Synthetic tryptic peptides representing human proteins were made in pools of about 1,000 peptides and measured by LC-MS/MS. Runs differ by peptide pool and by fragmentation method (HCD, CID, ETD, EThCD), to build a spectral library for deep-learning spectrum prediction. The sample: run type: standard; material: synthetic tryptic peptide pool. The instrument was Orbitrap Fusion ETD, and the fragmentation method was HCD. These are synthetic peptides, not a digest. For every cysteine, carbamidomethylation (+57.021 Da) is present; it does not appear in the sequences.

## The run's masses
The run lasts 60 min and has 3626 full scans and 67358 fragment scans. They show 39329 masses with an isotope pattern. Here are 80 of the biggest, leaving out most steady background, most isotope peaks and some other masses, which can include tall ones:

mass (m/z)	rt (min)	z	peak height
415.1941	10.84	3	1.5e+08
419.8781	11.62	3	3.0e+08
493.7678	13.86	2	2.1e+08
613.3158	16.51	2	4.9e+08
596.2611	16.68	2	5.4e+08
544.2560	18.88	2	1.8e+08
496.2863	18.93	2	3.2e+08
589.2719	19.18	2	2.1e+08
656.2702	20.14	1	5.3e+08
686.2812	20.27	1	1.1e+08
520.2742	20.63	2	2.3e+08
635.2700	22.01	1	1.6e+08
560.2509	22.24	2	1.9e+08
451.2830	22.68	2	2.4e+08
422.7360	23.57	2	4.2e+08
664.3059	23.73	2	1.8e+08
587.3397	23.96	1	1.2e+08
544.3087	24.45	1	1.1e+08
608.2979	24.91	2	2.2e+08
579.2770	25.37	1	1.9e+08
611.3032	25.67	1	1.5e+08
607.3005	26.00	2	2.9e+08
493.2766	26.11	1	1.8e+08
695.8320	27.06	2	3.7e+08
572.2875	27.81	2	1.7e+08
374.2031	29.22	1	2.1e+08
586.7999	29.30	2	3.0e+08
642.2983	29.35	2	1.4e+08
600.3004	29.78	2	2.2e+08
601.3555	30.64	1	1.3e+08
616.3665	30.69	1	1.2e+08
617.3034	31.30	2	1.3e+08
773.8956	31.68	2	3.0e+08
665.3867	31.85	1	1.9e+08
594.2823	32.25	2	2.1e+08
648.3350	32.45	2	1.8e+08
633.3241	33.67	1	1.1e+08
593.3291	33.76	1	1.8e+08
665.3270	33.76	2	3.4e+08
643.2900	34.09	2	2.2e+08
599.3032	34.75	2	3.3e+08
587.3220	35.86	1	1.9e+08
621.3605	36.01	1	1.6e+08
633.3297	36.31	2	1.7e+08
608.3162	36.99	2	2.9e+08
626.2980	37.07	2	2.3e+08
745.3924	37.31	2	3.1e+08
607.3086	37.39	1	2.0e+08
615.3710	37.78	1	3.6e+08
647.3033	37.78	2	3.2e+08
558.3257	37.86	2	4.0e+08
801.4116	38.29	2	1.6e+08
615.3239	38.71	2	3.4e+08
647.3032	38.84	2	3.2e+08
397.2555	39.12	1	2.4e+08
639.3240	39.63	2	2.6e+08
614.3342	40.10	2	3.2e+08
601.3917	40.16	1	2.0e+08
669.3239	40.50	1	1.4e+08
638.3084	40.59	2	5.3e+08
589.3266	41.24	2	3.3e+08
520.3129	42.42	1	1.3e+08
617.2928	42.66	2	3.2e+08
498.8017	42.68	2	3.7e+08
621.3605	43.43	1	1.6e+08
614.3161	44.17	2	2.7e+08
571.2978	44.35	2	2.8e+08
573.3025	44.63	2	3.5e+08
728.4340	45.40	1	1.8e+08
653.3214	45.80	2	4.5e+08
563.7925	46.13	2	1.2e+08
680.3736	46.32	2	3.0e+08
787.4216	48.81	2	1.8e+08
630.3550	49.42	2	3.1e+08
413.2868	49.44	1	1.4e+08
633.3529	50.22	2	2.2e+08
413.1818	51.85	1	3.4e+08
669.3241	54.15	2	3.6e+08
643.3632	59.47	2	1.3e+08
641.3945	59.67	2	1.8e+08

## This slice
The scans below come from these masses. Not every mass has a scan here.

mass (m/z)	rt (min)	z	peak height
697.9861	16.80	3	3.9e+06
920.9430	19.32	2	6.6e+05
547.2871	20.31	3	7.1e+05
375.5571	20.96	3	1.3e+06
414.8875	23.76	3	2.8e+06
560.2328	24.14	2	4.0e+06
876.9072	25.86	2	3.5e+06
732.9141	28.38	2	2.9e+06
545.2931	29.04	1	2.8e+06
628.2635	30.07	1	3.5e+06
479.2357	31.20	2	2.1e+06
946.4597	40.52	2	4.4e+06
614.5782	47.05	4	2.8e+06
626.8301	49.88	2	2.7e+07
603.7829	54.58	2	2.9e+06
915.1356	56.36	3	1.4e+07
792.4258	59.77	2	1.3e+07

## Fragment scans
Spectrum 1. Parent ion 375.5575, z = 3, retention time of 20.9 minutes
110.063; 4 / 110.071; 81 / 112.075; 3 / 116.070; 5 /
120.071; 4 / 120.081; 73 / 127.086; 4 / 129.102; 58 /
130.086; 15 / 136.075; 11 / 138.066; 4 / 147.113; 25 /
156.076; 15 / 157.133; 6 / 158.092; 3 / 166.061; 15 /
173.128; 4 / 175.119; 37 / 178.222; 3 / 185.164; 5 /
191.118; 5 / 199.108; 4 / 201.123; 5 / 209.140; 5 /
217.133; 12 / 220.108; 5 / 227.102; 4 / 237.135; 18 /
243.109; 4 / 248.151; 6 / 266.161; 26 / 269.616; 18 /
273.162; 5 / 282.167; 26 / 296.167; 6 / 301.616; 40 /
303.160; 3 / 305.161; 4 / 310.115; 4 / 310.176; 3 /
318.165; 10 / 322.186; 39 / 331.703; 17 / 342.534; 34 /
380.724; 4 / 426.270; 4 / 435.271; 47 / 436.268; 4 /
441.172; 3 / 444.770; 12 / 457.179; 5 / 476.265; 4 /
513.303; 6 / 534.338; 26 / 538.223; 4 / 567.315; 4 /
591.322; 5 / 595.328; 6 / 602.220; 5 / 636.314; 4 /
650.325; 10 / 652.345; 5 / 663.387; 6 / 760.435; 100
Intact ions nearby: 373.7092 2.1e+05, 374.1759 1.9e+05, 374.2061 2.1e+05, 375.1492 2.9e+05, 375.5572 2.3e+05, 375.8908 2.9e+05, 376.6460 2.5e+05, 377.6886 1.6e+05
Top hit: VHKPEVIFR - 99%
Peaks accounted for: 110.063 b(2)-H2O++ | 110.071 immonium H | 120.081 immonium F | 158.092 y(1)-NH3 | 175.119 y(1) | 199.108 int(PE-CO) | 209.140 a(2) | 227.102 int(PE) | 237.135 b(2) | 266.161 int(HK) | 296.167 b(5)++ | 305.161 y(2)-NH3 | 322.186 y(2) | 342.534 y(8)+++ | 380.724 y(6)++ | 435.271 y(3) | 436.268 y(3) 13C | 444.770 y(7)++ | 513.303 y(8)++ | 534.338 y(4) | 591.322 b(5) | 663.387 y(5) | 760.435 y(6)

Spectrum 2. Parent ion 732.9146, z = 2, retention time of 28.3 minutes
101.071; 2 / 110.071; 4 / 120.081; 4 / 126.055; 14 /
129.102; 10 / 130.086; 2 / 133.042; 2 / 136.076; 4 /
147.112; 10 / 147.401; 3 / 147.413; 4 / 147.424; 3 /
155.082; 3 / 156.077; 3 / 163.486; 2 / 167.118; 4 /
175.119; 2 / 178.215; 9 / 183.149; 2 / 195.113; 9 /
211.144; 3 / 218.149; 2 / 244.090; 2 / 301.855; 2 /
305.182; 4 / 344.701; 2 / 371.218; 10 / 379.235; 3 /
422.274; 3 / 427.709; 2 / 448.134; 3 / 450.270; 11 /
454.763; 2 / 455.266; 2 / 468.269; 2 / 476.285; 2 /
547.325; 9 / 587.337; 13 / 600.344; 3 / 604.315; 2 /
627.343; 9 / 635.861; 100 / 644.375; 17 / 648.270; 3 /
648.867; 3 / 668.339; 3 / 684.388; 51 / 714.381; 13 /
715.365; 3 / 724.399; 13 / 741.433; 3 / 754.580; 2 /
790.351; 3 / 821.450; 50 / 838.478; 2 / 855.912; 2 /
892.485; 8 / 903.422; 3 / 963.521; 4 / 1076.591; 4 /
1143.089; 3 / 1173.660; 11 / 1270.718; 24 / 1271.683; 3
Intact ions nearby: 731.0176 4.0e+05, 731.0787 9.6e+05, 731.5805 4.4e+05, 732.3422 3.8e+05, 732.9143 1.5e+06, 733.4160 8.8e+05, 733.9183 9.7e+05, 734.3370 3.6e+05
Top hit: PPPPLAAPPPPGASAK - 99%
Peaks accounted for: 129.102 y(1)-H2O | 130.086 y(1)-NH3 | 147.112 y(1) | 155.082 int(PG) | 167.118 a(2) | 183.149 int(PL-CO) | 195.113 b(2) | 211.144 int(PL) | 218.149 y(2) | 305.182 y(3) | 379.235 int(PPLA) | 450.270 int(PPLAA) | 476.285 int(PPPLA) | 547.325 int(PPPLAA) | 587.337 y(13)++ | 627.343 y(7) | 635.861 y(14)++ | 644.375 b(7) | 684.388 y(15)++ | 724.399 y(8) | 741.433 b(8) | 821.450 y(9) | 838.478 b(9) | 892.485 y(10) | 963.521 y(11) | 1173.660 y(13) | 1270.718 y(14)

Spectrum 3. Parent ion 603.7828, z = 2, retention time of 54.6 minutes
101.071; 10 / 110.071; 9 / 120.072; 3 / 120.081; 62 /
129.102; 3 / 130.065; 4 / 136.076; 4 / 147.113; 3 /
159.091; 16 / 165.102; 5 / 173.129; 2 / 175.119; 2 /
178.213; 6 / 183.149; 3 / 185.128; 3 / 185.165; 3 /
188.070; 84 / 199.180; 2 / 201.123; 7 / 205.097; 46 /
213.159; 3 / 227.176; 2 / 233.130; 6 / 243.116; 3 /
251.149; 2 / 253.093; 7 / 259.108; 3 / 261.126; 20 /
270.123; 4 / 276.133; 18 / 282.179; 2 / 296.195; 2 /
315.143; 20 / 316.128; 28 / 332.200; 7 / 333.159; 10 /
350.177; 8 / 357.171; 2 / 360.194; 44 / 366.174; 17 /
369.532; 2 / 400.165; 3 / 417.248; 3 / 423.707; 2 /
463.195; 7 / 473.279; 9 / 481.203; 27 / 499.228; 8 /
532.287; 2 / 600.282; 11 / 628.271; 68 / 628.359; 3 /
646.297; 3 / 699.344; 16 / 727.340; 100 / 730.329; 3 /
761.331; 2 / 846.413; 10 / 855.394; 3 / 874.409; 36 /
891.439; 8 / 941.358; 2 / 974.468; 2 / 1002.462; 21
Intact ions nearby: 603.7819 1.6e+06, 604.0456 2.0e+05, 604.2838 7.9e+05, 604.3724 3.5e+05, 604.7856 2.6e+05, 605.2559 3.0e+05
Top hit: DIHDFVFQW - 99%
Peaks accounted for: 101.071 immonium Q | 110.071 immonium H | 120.081 immonium F | 159.091 immonium W | 201.123 a(2) | 205.097 y(1) | 251.149 int(IH) | 253.093 int(HD) | 276.133 int(FQ) | 315.143 y(2)-H2O | 316.128 y(2)-NH3 | 333.159 y(2) | 366.174 b(3) | 400.165 int(HDF) | 463.195 b(4)-H2O | 481.203 b(4) | 499.228 int(HDFV) | 600.282 a(5) | 628.271 b(5) | 699.344 a(6) | 727.340 b(6) | 846.413 a(7) | 874.409 b(7) | 974.468 a(8) | 1002.462 b(8)

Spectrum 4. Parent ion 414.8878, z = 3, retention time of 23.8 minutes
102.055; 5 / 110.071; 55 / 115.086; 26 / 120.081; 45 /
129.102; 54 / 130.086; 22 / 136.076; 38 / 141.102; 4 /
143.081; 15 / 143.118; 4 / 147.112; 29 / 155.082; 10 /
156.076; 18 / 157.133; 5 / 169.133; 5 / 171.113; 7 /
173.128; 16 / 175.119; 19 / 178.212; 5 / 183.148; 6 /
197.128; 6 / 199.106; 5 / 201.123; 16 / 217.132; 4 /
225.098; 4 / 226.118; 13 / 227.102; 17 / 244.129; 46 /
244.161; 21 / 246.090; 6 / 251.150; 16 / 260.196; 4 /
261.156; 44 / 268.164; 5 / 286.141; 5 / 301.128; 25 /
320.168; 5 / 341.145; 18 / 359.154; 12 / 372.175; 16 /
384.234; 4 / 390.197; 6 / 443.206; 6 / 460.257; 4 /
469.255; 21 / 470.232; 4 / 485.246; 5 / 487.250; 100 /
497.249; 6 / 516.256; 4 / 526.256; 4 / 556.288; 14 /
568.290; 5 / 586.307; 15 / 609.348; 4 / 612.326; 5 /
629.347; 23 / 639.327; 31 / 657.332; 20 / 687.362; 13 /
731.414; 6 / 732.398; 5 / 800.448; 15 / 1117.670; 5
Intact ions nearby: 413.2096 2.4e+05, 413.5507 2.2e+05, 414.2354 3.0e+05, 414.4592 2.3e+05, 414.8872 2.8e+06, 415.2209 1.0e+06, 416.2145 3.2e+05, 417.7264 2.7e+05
Top hit: AAYHLTVPENK - 99%
Peaks accounted for: 102.055 immonium E | 110.071 immonium H | 115.086 a(2) | 129.102 y(1)-H2O | 130.086 y(1)-NH3 | 136.076 immonium Y | 143.081 b(2) | 147.112 y(1) | 169.133 int(VP-CO) | 173.128 int(TV-CO) | 197.128 int(VP) | 199.106 int(PE-CO) | 201.123 int(TV) | 227.102 int(PE) | 244.129 y(4)++ | 251.150 int(HL) | 261.156 y(2) | 301.128 int(YH) | 320.168 b(6)-H2O++ | 341.145 int(PEN) | 390.197 y(3) | 443.206 b(4) | 460.257 y(8)-H2O++ | 469.255 y(8)++ | 485.246 int(AYHL) | 487.250 y(4) | 556.288 b(5) | 629.347 a(6) | 639.327 b(6)-H2O | 657.332 b(6) | 687.362 y(6) | 800.448 y(7)

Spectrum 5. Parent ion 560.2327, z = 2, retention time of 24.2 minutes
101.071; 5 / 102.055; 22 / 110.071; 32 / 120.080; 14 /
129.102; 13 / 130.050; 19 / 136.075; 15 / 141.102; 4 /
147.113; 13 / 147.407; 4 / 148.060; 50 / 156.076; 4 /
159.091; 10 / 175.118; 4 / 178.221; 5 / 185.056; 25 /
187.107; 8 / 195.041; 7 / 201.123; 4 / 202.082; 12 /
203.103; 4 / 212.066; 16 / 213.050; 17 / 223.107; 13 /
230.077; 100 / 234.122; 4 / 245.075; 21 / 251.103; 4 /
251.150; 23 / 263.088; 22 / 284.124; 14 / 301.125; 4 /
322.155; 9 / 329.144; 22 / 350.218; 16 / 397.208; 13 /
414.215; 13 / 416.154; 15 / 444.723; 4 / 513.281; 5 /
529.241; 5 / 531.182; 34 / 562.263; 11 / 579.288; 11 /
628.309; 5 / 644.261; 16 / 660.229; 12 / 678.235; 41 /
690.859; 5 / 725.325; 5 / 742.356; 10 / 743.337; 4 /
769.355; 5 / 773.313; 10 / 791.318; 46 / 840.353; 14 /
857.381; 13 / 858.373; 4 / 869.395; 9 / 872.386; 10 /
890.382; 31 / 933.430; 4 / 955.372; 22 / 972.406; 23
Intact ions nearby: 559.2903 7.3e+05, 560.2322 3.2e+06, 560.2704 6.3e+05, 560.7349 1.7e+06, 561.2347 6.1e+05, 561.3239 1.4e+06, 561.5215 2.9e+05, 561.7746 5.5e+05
Top hit: DNVIHYDDE - 99%
Peaks accounted for: 102.055 immonium E | 110.071 immonium H | 130.050 y(1)-H2O | 136.075 immonium Y | 148.060 y(1) | 202.082 a(2) | 212.066 b(2)-H2O | 213.050 b(2)-NH3 | 230.077 b(2) | 245.075 y(2)-H2O | 251.150 int(IH) | 263.088 y(2) | 301.125 int(HY) | 329.144 b(3) | 350.218 int(VIH) | 414.215 int(IHY) | 416.154 int(HYD) | 513.281 int(VIHY) | 529.241 int(IHYD) | 531.182 int(HYDD) | 562.263 b(5)-NH3 | 579.288 b(5) | 660.229 y(5)-H2O | 678.235 y(5) | 725.325 b(6)-NH3 | 742.356 b(6) | 773.313 y(6)-H2O | 791.318 y(6) | 840.353 b(7)-NH3 | 857.381 b(7) | 858.373 b(7) 13C | 872.386 y(7)-H2O | 890.382 y(7) | 955.372 b(8)-NH3 | 972.406 b(8)

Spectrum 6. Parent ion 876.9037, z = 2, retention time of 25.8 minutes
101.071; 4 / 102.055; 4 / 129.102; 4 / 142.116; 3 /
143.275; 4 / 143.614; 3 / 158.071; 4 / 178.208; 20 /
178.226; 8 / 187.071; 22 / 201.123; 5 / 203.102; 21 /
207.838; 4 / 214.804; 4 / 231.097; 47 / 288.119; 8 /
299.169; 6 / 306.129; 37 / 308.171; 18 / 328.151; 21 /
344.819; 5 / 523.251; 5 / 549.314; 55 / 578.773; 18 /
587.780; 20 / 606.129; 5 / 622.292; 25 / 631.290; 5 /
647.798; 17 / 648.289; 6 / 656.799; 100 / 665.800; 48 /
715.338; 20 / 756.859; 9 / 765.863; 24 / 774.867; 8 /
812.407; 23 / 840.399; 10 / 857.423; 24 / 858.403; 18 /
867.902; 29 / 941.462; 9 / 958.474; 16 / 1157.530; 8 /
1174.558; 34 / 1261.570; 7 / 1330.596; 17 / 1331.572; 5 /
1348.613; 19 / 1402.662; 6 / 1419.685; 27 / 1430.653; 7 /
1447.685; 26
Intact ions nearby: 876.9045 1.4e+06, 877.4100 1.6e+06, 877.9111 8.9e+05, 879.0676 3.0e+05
Top hit: QGICRLETSESSVTEG - 99%
Peaks accounted for: 101.071 a(1) | 102.055 immonium E | 187.071 y(2)-H2O | 201.123 int(VT) | 203.102 int(ET-CO) | 231.097 int(ET) | 288.119 y(3)-H2O | 299.169 b(3) | 306.129 y(3) | 523.251 b(9)++ | 578.773 b(10)-H2O++ | 587.780 b(10)++ | 622.292 b(11)-H2O++ | 631.290 b(11)++ | 647.798 y(12)++ | 648.289 y(12)++ 13C | 665.800 b(12)-H2O++ | 715.338 b(13)-H2O++ | 765.863 b(14)-H2O++ | 774.867 b(14)++ | 840.399 b(7)-NH3 | 857.423 b(7) | 867.902 precursor-H2O++ | 941.462 b(8)-NH3 | 958.474 b(8) | 1157.530 b(10)-NH3 | 1174.558 b(10) | 1261.570 b(11) | 1330.596 b(12)-H2O | 1331.572 b(12)-NH3 | 1348.613 b(12) | 1419.685 a(13) | 1430.653 b(13)-NH3 | 1447.685 b(13)

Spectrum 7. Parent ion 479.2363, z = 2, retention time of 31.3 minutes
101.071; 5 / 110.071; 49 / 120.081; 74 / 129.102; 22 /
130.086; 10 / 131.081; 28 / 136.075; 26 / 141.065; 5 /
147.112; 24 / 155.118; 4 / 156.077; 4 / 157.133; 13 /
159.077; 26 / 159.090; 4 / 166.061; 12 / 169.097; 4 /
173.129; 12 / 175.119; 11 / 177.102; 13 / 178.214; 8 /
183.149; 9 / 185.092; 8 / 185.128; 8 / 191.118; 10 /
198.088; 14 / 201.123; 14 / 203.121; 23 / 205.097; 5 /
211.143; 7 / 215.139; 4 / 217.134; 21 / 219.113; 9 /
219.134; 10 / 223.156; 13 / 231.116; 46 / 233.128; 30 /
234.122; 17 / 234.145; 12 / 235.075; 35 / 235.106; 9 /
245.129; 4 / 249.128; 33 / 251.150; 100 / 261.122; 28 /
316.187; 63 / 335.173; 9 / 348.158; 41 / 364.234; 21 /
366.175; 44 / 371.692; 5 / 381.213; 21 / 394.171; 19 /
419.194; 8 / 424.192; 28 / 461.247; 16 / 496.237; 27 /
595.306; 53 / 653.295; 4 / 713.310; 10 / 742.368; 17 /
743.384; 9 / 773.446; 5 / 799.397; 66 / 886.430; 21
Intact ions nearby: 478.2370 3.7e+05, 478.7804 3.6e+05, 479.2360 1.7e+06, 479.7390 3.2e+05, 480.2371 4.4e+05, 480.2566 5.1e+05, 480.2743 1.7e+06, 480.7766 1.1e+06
Top hit: ASGFVDFSK - 99%
Peaks accounted for: 120.081 immonium F | 129.102 y(1)-H2O | 130.086 y(1)-NH3 | 131.081 a(2) | 141.065 b(2)-H2O | 147.112 y(1) | 159.077 b(2) | 198.088 b(3)-H2O | 234.145 y(2) | 371.692 y(6)++ | 381.213 y(3) | 419.194 int(GFVD) | 496.237 y(4) | 595.306 y(5) | 742.368 y(6) | 743.384 y(6) 13C | 799.397 y(7) | 886.430 y(8)

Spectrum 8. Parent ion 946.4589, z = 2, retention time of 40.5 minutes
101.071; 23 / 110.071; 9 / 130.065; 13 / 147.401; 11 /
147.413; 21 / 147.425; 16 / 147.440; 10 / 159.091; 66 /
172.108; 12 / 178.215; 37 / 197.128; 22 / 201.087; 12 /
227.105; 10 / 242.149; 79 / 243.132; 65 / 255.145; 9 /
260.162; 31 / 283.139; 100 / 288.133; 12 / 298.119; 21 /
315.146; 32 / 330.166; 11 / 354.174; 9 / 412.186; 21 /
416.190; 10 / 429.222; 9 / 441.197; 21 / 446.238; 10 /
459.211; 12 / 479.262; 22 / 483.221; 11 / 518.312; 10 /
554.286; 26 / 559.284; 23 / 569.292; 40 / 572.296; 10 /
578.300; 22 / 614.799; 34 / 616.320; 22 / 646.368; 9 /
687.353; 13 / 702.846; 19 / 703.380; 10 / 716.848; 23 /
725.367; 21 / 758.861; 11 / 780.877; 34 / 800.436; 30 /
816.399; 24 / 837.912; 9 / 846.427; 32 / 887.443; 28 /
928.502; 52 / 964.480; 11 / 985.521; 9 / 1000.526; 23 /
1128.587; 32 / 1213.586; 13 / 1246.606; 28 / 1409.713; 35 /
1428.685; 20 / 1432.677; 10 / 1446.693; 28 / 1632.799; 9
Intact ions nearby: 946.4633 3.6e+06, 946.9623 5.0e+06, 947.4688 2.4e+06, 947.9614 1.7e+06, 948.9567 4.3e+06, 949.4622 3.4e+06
Top hit: AEPGQPVHALQGCTWQL - 99%
Peaks accounted for: 101.071 immonium Q | 110.071 immonium H | 159.091 immonium W | 201.087 b(2) | 242.149 y(2)-H2O | 243.132 y(2)-NH3 | 260.162 y(2) | 283.139 int(PGQ) | 412.186 int(EPGQ) | 416.190 int(TWQ) | 429.222 y(3)-NH3 | 446.238 y(3) | 459.211 int(LQGC) | 479.262 int(PGQPV) | 483.221 b(5) | 518.312 int(PVHAL) | 616.320 int(PGQPVH) | 646.368 int(PVHALQ) | 816.399 b(8) | 837.912 y(15)-NH3++ | 846.427 y(15)++ | 887.443 b(9) | 1000.526 b(10) | 1128.587 b(11) | 1213.586 y(10) | 1409.713 y(12) | 1428.685 b(14)-H2O | 1446.693 b(14) | 1632.799 b(15)

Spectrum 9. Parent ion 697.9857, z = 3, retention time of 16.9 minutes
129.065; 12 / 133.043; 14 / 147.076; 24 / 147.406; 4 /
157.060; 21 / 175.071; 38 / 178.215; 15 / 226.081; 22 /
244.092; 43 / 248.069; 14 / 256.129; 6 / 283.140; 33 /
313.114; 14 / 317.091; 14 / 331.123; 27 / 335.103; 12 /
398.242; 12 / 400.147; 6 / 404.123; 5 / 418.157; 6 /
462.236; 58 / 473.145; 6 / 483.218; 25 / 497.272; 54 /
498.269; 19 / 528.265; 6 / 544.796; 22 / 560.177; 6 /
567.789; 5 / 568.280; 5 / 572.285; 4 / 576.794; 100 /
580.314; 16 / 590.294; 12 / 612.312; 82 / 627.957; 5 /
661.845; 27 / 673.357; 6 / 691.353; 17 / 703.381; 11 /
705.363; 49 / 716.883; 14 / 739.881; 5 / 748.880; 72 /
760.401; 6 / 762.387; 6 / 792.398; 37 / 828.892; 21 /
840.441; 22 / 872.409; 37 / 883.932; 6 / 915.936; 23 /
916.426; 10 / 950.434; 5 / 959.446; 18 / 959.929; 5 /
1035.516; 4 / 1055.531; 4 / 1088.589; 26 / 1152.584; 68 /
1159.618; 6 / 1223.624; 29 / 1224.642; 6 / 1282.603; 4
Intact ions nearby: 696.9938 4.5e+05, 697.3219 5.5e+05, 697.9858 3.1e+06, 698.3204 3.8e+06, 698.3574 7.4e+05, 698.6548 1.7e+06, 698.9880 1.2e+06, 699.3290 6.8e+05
Top hit: SSSSCSSSVAPSQHLQPM(+15.99)AK - 99%
Peaks accounted for: 133.043 immonium C(cam) | 147.076 a(2) | 157.060 b(2)-H2O | 175.071 b(2) | 244.092 b(3)-H2O | 248.069 int(SC) | 256.129 int(APS) | 317.091 int(SSC-H2O) | 331.123 b(4)-H2O | 335.103 int(SSC) | 398.242 y(4)-CH4SO | 462.236 y(4) | 528.265 y(9)++ | 544.796 y(10)-CH4SO++ | 567.789 y(10)-H2O++ | 568.280 y(10)-NH3++ | 576.794 y(10)++ | 580.314 y(11)-CH4SO++ | 590.294 y(5) | 612.312 y(11)++ | 661.845 y(12)++ | 673.357 y(13)-CH4SO++ | 691.353 int(PSQHLQ) | 703.381 y(6) | 705.363 y(13)++ | 716.883 y(14)-CH4SO++ | 739.881 y(14)-H2O++ | 748.880 y(14)++ | 760.401 y(15)-CH4SO++ | 792.398 y(15)++ | 840.441 y(7) | 872.409 y(16)++ | 883.932 y(17)-CH4SO++ | 915.936 y(17)++ | 916.426 y(17)++ 13C | 950.434 y(18)-H2O++ | 959.446 y(18)++ | 1055.531 y(9) | 1088.589 y(10)-CH4SO | 1152.584 y(10) | 1159.618 y(11)-CH4SO | 1223.624 y(11) | 1224.642 y(11) 13C

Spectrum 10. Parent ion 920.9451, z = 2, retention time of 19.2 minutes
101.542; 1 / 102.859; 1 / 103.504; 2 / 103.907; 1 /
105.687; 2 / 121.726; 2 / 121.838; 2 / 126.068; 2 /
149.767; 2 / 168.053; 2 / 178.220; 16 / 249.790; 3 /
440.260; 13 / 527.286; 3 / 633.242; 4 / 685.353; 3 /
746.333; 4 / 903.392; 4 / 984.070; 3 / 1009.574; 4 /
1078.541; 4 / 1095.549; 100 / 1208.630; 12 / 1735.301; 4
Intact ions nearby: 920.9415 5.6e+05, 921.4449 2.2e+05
Top hit: GSDSSQALPGQQGTSPPAR - 90%
Peaks accounted for: 440.260 y(4) | 527.286 y(5) | 633.242 b(7) | 685.353 y(7) | 746.333 b(8) | 1078.541 y(11)-NH3 | 1095.549 y(11) | 1208.630 y(12)

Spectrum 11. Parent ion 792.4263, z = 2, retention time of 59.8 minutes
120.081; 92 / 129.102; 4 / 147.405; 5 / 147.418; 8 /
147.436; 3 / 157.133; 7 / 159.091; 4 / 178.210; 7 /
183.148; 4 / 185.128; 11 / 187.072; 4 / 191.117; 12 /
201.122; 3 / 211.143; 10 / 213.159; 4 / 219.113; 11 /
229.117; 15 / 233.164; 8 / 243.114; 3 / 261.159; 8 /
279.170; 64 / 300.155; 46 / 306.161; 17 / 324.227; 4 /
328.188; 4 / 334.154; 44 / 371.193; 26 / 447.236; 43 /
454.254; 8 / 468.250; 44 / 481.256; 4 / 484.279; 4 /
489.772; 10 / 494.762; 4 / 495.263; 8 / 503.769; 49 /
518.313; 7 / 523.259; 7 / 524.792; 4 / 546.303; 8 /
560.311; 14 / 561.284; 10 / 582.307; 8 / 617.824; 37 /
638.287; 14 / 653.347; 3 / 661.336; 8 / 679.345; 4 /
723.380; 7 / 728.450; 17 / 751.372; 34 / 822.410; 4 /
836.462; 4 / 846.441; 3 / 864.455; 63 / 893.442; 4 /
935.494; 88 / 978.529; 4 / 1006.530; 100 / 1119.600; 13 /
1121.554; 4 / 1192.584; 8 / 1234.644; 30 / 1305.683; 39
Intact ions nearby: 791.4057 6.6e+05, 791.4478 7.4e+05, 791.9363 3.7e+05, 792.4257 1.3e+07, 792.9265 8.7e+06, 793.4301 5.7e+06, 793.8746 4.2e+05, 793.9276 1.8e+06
Top hit: ASNLHDLLAALDAFL - 99%
Peaks accounted for: 120.081 immonium F | 157.133 int(LA-CO) | 185.128 int(LA) | 187.072 int(DA) | 191.117 int(AF-CO) | 201.122 int(DL-CO) | 219.113 int(AF) | 229.117 int(DL) | 261.159 y(2)-H2O | 279.170 y(2) | 300.155 int(ALD) | 371.193 int(AALD) | 468.250 b(9)++ | 494.762 b(10)-H2O++ | 495.263 a(5) | 503.769 b(10)++ | 523.259 b(5) | 560.311 b(11)++ | 617.824 b(12)++ | 638.287 b(6) | 653.347 b(13)++ | 723.380 a(7) | 751.372 b(7) | 836.462 a(8) | 846.441 b(8)-H2O | 864.455 b(8) | 935.494 b(9) | 978.529 a(10) | 1006.530 b(10) | 1234.644 b(12) | 1305.683 b(13)

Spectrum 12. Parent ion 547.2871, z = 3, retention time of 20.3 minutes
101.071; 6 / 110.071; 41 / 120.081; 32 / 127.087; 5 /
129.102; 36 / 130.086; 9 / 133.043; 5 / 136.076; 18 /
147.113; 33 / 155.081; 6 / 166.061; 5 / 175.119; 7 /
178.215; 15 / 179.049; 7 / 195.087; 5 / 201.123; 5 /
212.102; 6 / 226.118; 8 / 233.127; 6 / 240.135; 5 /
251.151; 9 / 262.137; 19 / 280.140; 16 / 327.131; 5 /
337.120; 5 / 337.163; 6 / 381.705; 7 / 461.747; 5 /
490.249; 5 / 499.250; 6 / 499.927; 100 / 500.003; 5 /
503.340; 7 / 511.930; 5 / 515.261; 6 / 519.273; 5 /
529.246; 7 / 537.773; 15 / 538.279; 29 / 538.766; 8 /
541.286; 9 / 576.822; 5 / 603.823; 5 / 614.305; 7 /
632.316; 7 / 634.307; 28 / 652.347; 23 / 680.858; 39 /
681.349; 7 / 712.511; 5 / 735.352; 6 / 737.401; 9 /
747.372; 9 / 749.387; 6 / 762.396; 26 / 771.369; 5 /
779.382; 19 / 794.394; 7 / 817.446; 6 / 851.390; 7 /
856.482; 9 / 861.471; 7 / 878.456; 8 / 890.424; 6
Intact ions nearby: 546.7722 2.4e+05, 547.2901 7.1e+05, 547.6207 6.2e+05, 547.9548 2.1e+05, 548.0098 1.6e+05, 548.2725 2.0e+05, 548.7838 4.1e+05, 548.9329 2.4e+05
Top hit: AAHGPPTFVKDSAVDK - 99%
Peaks accounted for: 110.071 immonium H | 120.081 immonium F | 127.087 int(GP-CO) | 129.102 y(1)-H2O | 130.086 y(1)-NH3 | 147.113 y(1) | 155.081 int(GP) | 195.087 int(HG) | 262.137 y(2) | 280.140 b(3) | 337.163 b(4) | 381.705 y(7)++ | 499.927 y(14)+++ | 519.273 y(5) | 541.286 precursor-H2O+++ | 603.823 y(11)++ | 614.305 b(7)-H2O | 632.316 b(7) | 634.307 y(6) | 652.347 y(12)++ | 680.858 y(13)++ | 681.349 b(14)-NH3++ | 747.372 b(15)++ | 749.387 y(14)++ | 762.396 y(7) | 779.382 b(8) | 861.471 y(8) | 878.456 b(9)

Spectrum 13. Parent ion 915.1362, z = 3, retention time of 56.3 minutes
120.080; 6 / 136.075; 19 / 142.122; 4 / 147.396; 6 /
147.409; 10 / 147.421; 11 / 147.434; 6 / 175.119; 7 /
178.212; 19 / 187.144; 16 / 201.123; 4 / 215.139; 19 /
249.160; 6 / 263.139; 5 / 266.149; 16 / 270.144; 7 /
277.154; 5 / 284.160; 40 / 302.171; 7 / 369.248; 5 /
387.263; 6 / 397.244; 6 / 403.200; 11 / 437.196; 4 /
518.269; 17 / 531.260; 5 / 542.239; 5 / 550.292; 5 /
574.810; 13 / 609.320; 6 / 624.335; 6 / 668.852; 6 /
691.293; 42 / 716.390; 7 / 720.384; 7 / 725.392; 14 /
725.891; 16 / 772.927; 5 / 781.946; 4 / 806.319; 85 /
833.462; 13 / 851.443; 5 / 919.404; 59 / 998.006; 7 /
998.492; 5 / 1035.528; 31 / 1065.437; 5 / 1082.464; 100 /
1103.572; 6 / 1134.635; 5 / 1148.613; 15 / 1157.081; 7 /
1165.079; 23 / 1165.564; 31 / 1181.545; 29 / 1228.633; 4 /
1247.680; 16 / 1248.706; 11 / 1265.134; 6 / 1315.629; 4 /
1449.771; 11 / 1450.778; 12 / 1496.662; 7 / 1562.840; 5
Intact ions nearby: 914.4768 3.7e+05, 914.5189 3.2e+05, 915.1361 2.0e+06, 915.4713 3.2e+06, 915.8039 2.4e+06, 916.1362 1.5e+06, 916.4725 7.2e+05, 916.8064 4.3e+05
Top hit: ITSLPAMHLGLLSDLVYLDCQNNR - 99%
Peaks accounted for: 136.075 immonium Y | 175.119 y(1) | 187.144 a(2) | 201.123 int(SL) | 215.139 b(2) | 249.160 int(YL-CO) | 263.139 int(VY) | 277.154 int(YL) | 284.160 b(3)-H2O | 302.171 b(3) | 397.244 b(4)-H2O | 403.200 y(3) | 437.196 int(PAMH) | 531.260 y(4) | 691.293 y(5) | 716.390 b(14)-H2O++ | 725.392 b(14)++ | 725.891 b(14)++ 13C | 772.927 b(15)-H2O++ | 806.319 y(6) | 851.443 b(8) | 919.404 y(7) | 1065.437 y(8)-NH3 | 1082.464 y(8) | 1134.635 b(11) | 1165.079 y(20)++ | 1165.564 y(20)++ 13C | 1181.545 y(9) | 1265.134 y(22)++ | 1449.771 b(14) | 1450.778 b(14) 13C | 1496.662 y(12) | 1562.840 b(15)

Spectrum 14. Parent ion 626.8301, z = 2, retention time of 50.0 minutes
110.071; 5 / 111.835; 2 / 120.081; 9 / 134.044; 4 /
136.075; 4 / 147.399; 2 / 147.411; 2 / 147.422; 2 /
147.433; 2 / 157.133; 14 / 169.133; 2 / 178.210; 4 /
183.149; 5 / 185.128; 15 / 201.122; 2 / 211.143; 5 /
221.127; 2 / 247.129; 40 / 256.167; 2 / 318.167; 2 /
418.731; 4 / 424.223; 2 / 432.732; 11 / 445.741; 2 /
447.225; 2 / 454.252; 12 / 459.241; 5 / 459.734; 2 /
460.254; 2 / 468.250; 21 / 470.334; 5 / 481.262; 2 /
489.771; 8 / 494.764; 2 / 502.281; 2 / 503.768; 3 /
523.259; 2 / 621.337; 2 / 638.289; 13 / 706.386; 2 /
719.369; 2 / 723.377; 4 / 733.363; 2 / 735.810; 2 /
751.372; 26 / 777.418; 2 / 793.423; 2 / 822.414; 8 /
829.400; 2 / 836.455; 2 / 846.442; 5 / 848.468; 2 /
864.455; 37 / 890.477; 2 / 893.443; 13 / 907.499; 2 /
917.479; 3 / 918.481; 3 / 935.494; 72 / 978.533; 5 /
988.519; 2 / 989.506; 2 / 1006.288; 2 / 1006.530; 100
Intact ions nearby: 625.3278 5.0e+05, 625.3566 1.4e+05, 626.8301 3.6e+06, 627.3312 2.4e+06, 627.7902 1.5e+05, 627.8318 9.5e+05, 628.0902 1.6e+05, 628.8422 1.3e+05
Compared with scan 11, this peptide measures about 331.19 Da lighter. Recurring here: that scan's b(5), b(6), b(7), b(8), b(9), b(9)++, b(10) and b(10)++.
Top hit: ASNLHDLLAALD - 99%
Peaks accounted for: 110.071 immonium H | 134.044 y(1) | 157.133 int(LA-CO) | 185.128 int(LA) | 247.129 y(2) | 256.167 int(LAA) | 318.167 y(3) | 424.223 b(8)-NH3++ | 432.732 b(8)++ | 459.241 b(9)-H2O++ | 459.734 b(9)-NH3++ | 468.250 b(9)++ | 494.764 b(10)-H2O++ | 502.281 y(5) | 503.768 b(10)++ | 523.259 b(5) | 638.289 b(6) | 723.377 a(7) | 733.363 b(7)-H2O | 751.372 b(7) | 836.455 a(8) | 846.442 b(8)-H2O | 864.455 b(8) | 907.499 a(9) | 917.479 b(9)-H2O | 918.481 b(9)-H2O 13C | 935.494 b(9) | 978.533 a(10) | 988.519 b(10)-H2O | 989.506 b(10)-NH3 | 1006.530 b(10)

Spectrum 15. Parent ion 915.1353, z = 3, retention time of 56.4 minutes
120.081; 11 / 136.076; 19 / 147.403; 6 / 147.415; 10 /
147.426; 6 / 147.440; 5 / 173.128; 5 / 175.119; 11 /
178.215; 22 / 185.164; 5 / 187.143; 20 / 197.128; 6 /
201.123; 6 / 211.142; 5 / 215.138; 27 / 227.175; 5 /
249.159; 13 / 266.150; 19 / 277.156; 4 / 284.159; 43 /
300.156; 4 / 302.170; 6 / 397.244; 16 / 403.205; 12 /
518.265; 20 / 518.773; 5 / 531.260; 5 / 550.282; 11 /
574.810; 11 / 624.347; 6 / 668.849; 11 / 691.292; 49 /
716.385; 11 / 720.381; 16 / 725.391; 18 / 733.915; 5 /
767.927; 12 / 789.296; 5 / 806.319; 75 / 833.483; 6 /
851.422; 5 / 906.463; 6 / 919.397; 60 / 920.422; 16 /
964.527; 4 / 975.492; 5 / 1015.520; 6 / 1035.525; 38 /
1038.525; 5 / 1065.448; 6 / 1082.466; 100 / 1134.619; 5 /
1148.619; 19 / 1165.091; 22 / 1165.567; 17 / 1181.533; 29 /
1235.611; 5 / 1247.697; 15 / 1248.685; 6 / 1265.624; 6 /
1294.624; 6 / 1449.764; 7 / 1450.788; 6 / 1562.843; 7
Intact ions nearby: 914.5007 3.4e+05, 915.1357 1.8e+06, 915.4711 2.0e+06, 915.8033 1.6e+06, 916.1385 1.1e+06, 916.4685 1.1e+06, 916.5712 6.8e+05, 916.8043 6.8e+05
The same precursor as scan 13 and at about the same time. Recurring here: that scan's y(3), y(4), y(5), y(6), y(7), y(8), y(9) and y(20)++.
Top hit: ITSLPAMHLGLLSDLVYLDCQNNR - 99%
Peaks accounted for: 136.076 immonium Y | 173.128 int(SL-CO) | 175.119 y(1) | 187.143 a(2) | 197.128 b(2)-H2O | 201.123 int(SL) | 211.142 int(LP) | 215.138 b(2) | 227.175 int(LL) | 249.159 int(YL-CO) | 277.156 int(YL) | 284.159 b(3)-H2O | 302.170 b(3) | 397.244 b(4)-H2O | 403.205 y(3) | 531.260 y(4) | 550.282 int(PAMHL) | 624.347 b(12)++ | 691.292 y(5) | 716.385 b(14)-H2O++ | 725.391 b(14)++ | 789.296 y(6)-NH3 | 806.319 y(6) | 851.422 b(8) | 919.397 y(7) | 964.527 b(9) | 1015.520 y(17)++ | 1065.448 y(8)-NH3 | 1082.466 y(8) | 1134.619 b(11) | 1165.091 y(20)++ | 1181.533 y(9) | 1247.697 b(12) | 1248.685 b(12) 13C | 1294.624 y(10) | 1449.764 b(14) | 1450.788 b(14) 13C | 1562.843 b(15)

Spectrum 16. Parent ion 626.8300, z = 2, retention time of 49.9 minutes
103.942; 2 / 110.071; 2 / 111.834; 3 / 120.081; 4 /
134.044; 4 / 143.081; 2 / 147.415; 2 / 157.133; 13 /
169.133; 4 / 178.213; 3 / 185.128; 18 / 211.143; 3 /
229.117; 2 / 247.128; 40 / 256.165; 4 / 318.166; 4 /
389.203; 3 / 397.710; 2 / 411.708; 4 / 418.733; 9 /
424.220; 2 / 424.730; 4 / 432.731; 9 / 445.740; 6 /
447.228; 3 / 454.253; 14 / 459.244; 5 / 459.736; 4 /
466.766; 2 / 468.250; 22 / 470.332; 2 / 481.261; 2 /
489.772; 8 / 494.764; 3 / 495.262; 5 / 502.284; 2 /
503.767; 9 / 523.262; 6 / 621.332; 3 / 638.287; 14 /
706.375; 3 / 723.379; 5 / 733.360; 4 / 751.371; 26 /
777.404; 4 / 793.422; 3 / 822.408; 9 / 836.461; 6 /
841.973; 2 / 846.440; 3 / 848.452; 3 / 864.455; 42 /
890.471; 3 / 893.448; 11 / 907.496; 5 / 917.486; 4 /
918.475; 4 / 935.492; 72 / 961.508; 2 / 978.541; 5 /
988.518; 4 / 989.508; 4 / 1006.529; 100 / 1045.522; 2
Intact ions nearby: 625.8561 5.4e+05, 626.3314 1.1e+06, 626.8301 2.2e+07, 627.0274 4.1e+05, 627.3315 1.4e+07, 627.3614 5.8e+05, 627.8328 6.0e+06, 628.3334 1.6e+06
Same precursor as scan 14 and at about the same time. Shared peaks include scan 14's b(9), b(9)++, b(10), b(10)++, y(1), y(2), y(3) and y(5).
Top hit: ASNLHDLLAALD - 99%
Peaks accounted for: 110.071 immonium H | 134.044 y(1) | 143.081 int(AA) | 157.133 int(LA-CO) | 185.128 int(LA) | 229.117 y(2)-H2O | 247.128 y(2) | 256.165 int(LAA) | 318.166 y(3) | 389.203 y(4) | 424.220 b(8)-NH3++ | 432.731 b(8)++ | 459.244 b(9)-H2O++ | 459.736 b(9)-NH3++ | 468.250 b(9)++ | 494.764 b(10)-H2O++ | 495.262 a(5) | 502.284 y(5) | 503.767 b(10)++ | 523.262 b(5) | 638.287 b(6) | 723.379 a(7) | 733.360 b(7)-H2O | 751.371 b(7) | 836.461 a(8) | 846.440 b(8)-H2O | 864.455 b(8) | 907.496 a(9) | 917.486 b(9)-H2O | 918.475 b(9)-H2O 13C | 935.492 b(9) | 978.541 a(10) | 988.518 b(10)-H2O | 989.508 b(10)-NH3 | 1006.529 b(10)

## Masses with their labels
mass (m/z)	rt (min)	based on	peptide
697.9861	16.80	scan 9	SSSSCSSSVAPSQHLQPM(+15.99)AK
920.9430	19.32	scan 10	GSDSSQALPGQQGTSPPAR
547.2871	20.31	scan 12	AAHGPPTFVKDSAVDK
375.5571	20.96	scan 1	VHKPEVIFR
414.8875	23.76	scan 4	AAYHLTVPENK
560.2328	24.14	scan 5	DNVIHYDDE
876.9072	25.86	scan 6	QGICRLETSESSVTEG
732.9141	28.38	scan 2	PPPPLAAPPPPGASAK
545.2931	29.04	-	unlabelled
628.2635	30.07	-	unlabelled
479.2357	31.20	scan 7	ASGFVDFSK
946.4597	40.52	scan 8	AEPGQPVHALQGCTWQL
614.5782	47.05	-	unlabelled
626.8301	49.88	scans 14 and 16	ASNLHDLLAALD
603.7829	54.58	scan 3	DIHDFVFQW
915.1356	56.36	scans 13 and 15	ITSLPAMHLGLLSDLVYLDCQNNR
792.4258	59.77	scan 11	ASNLHDLLAALDAFL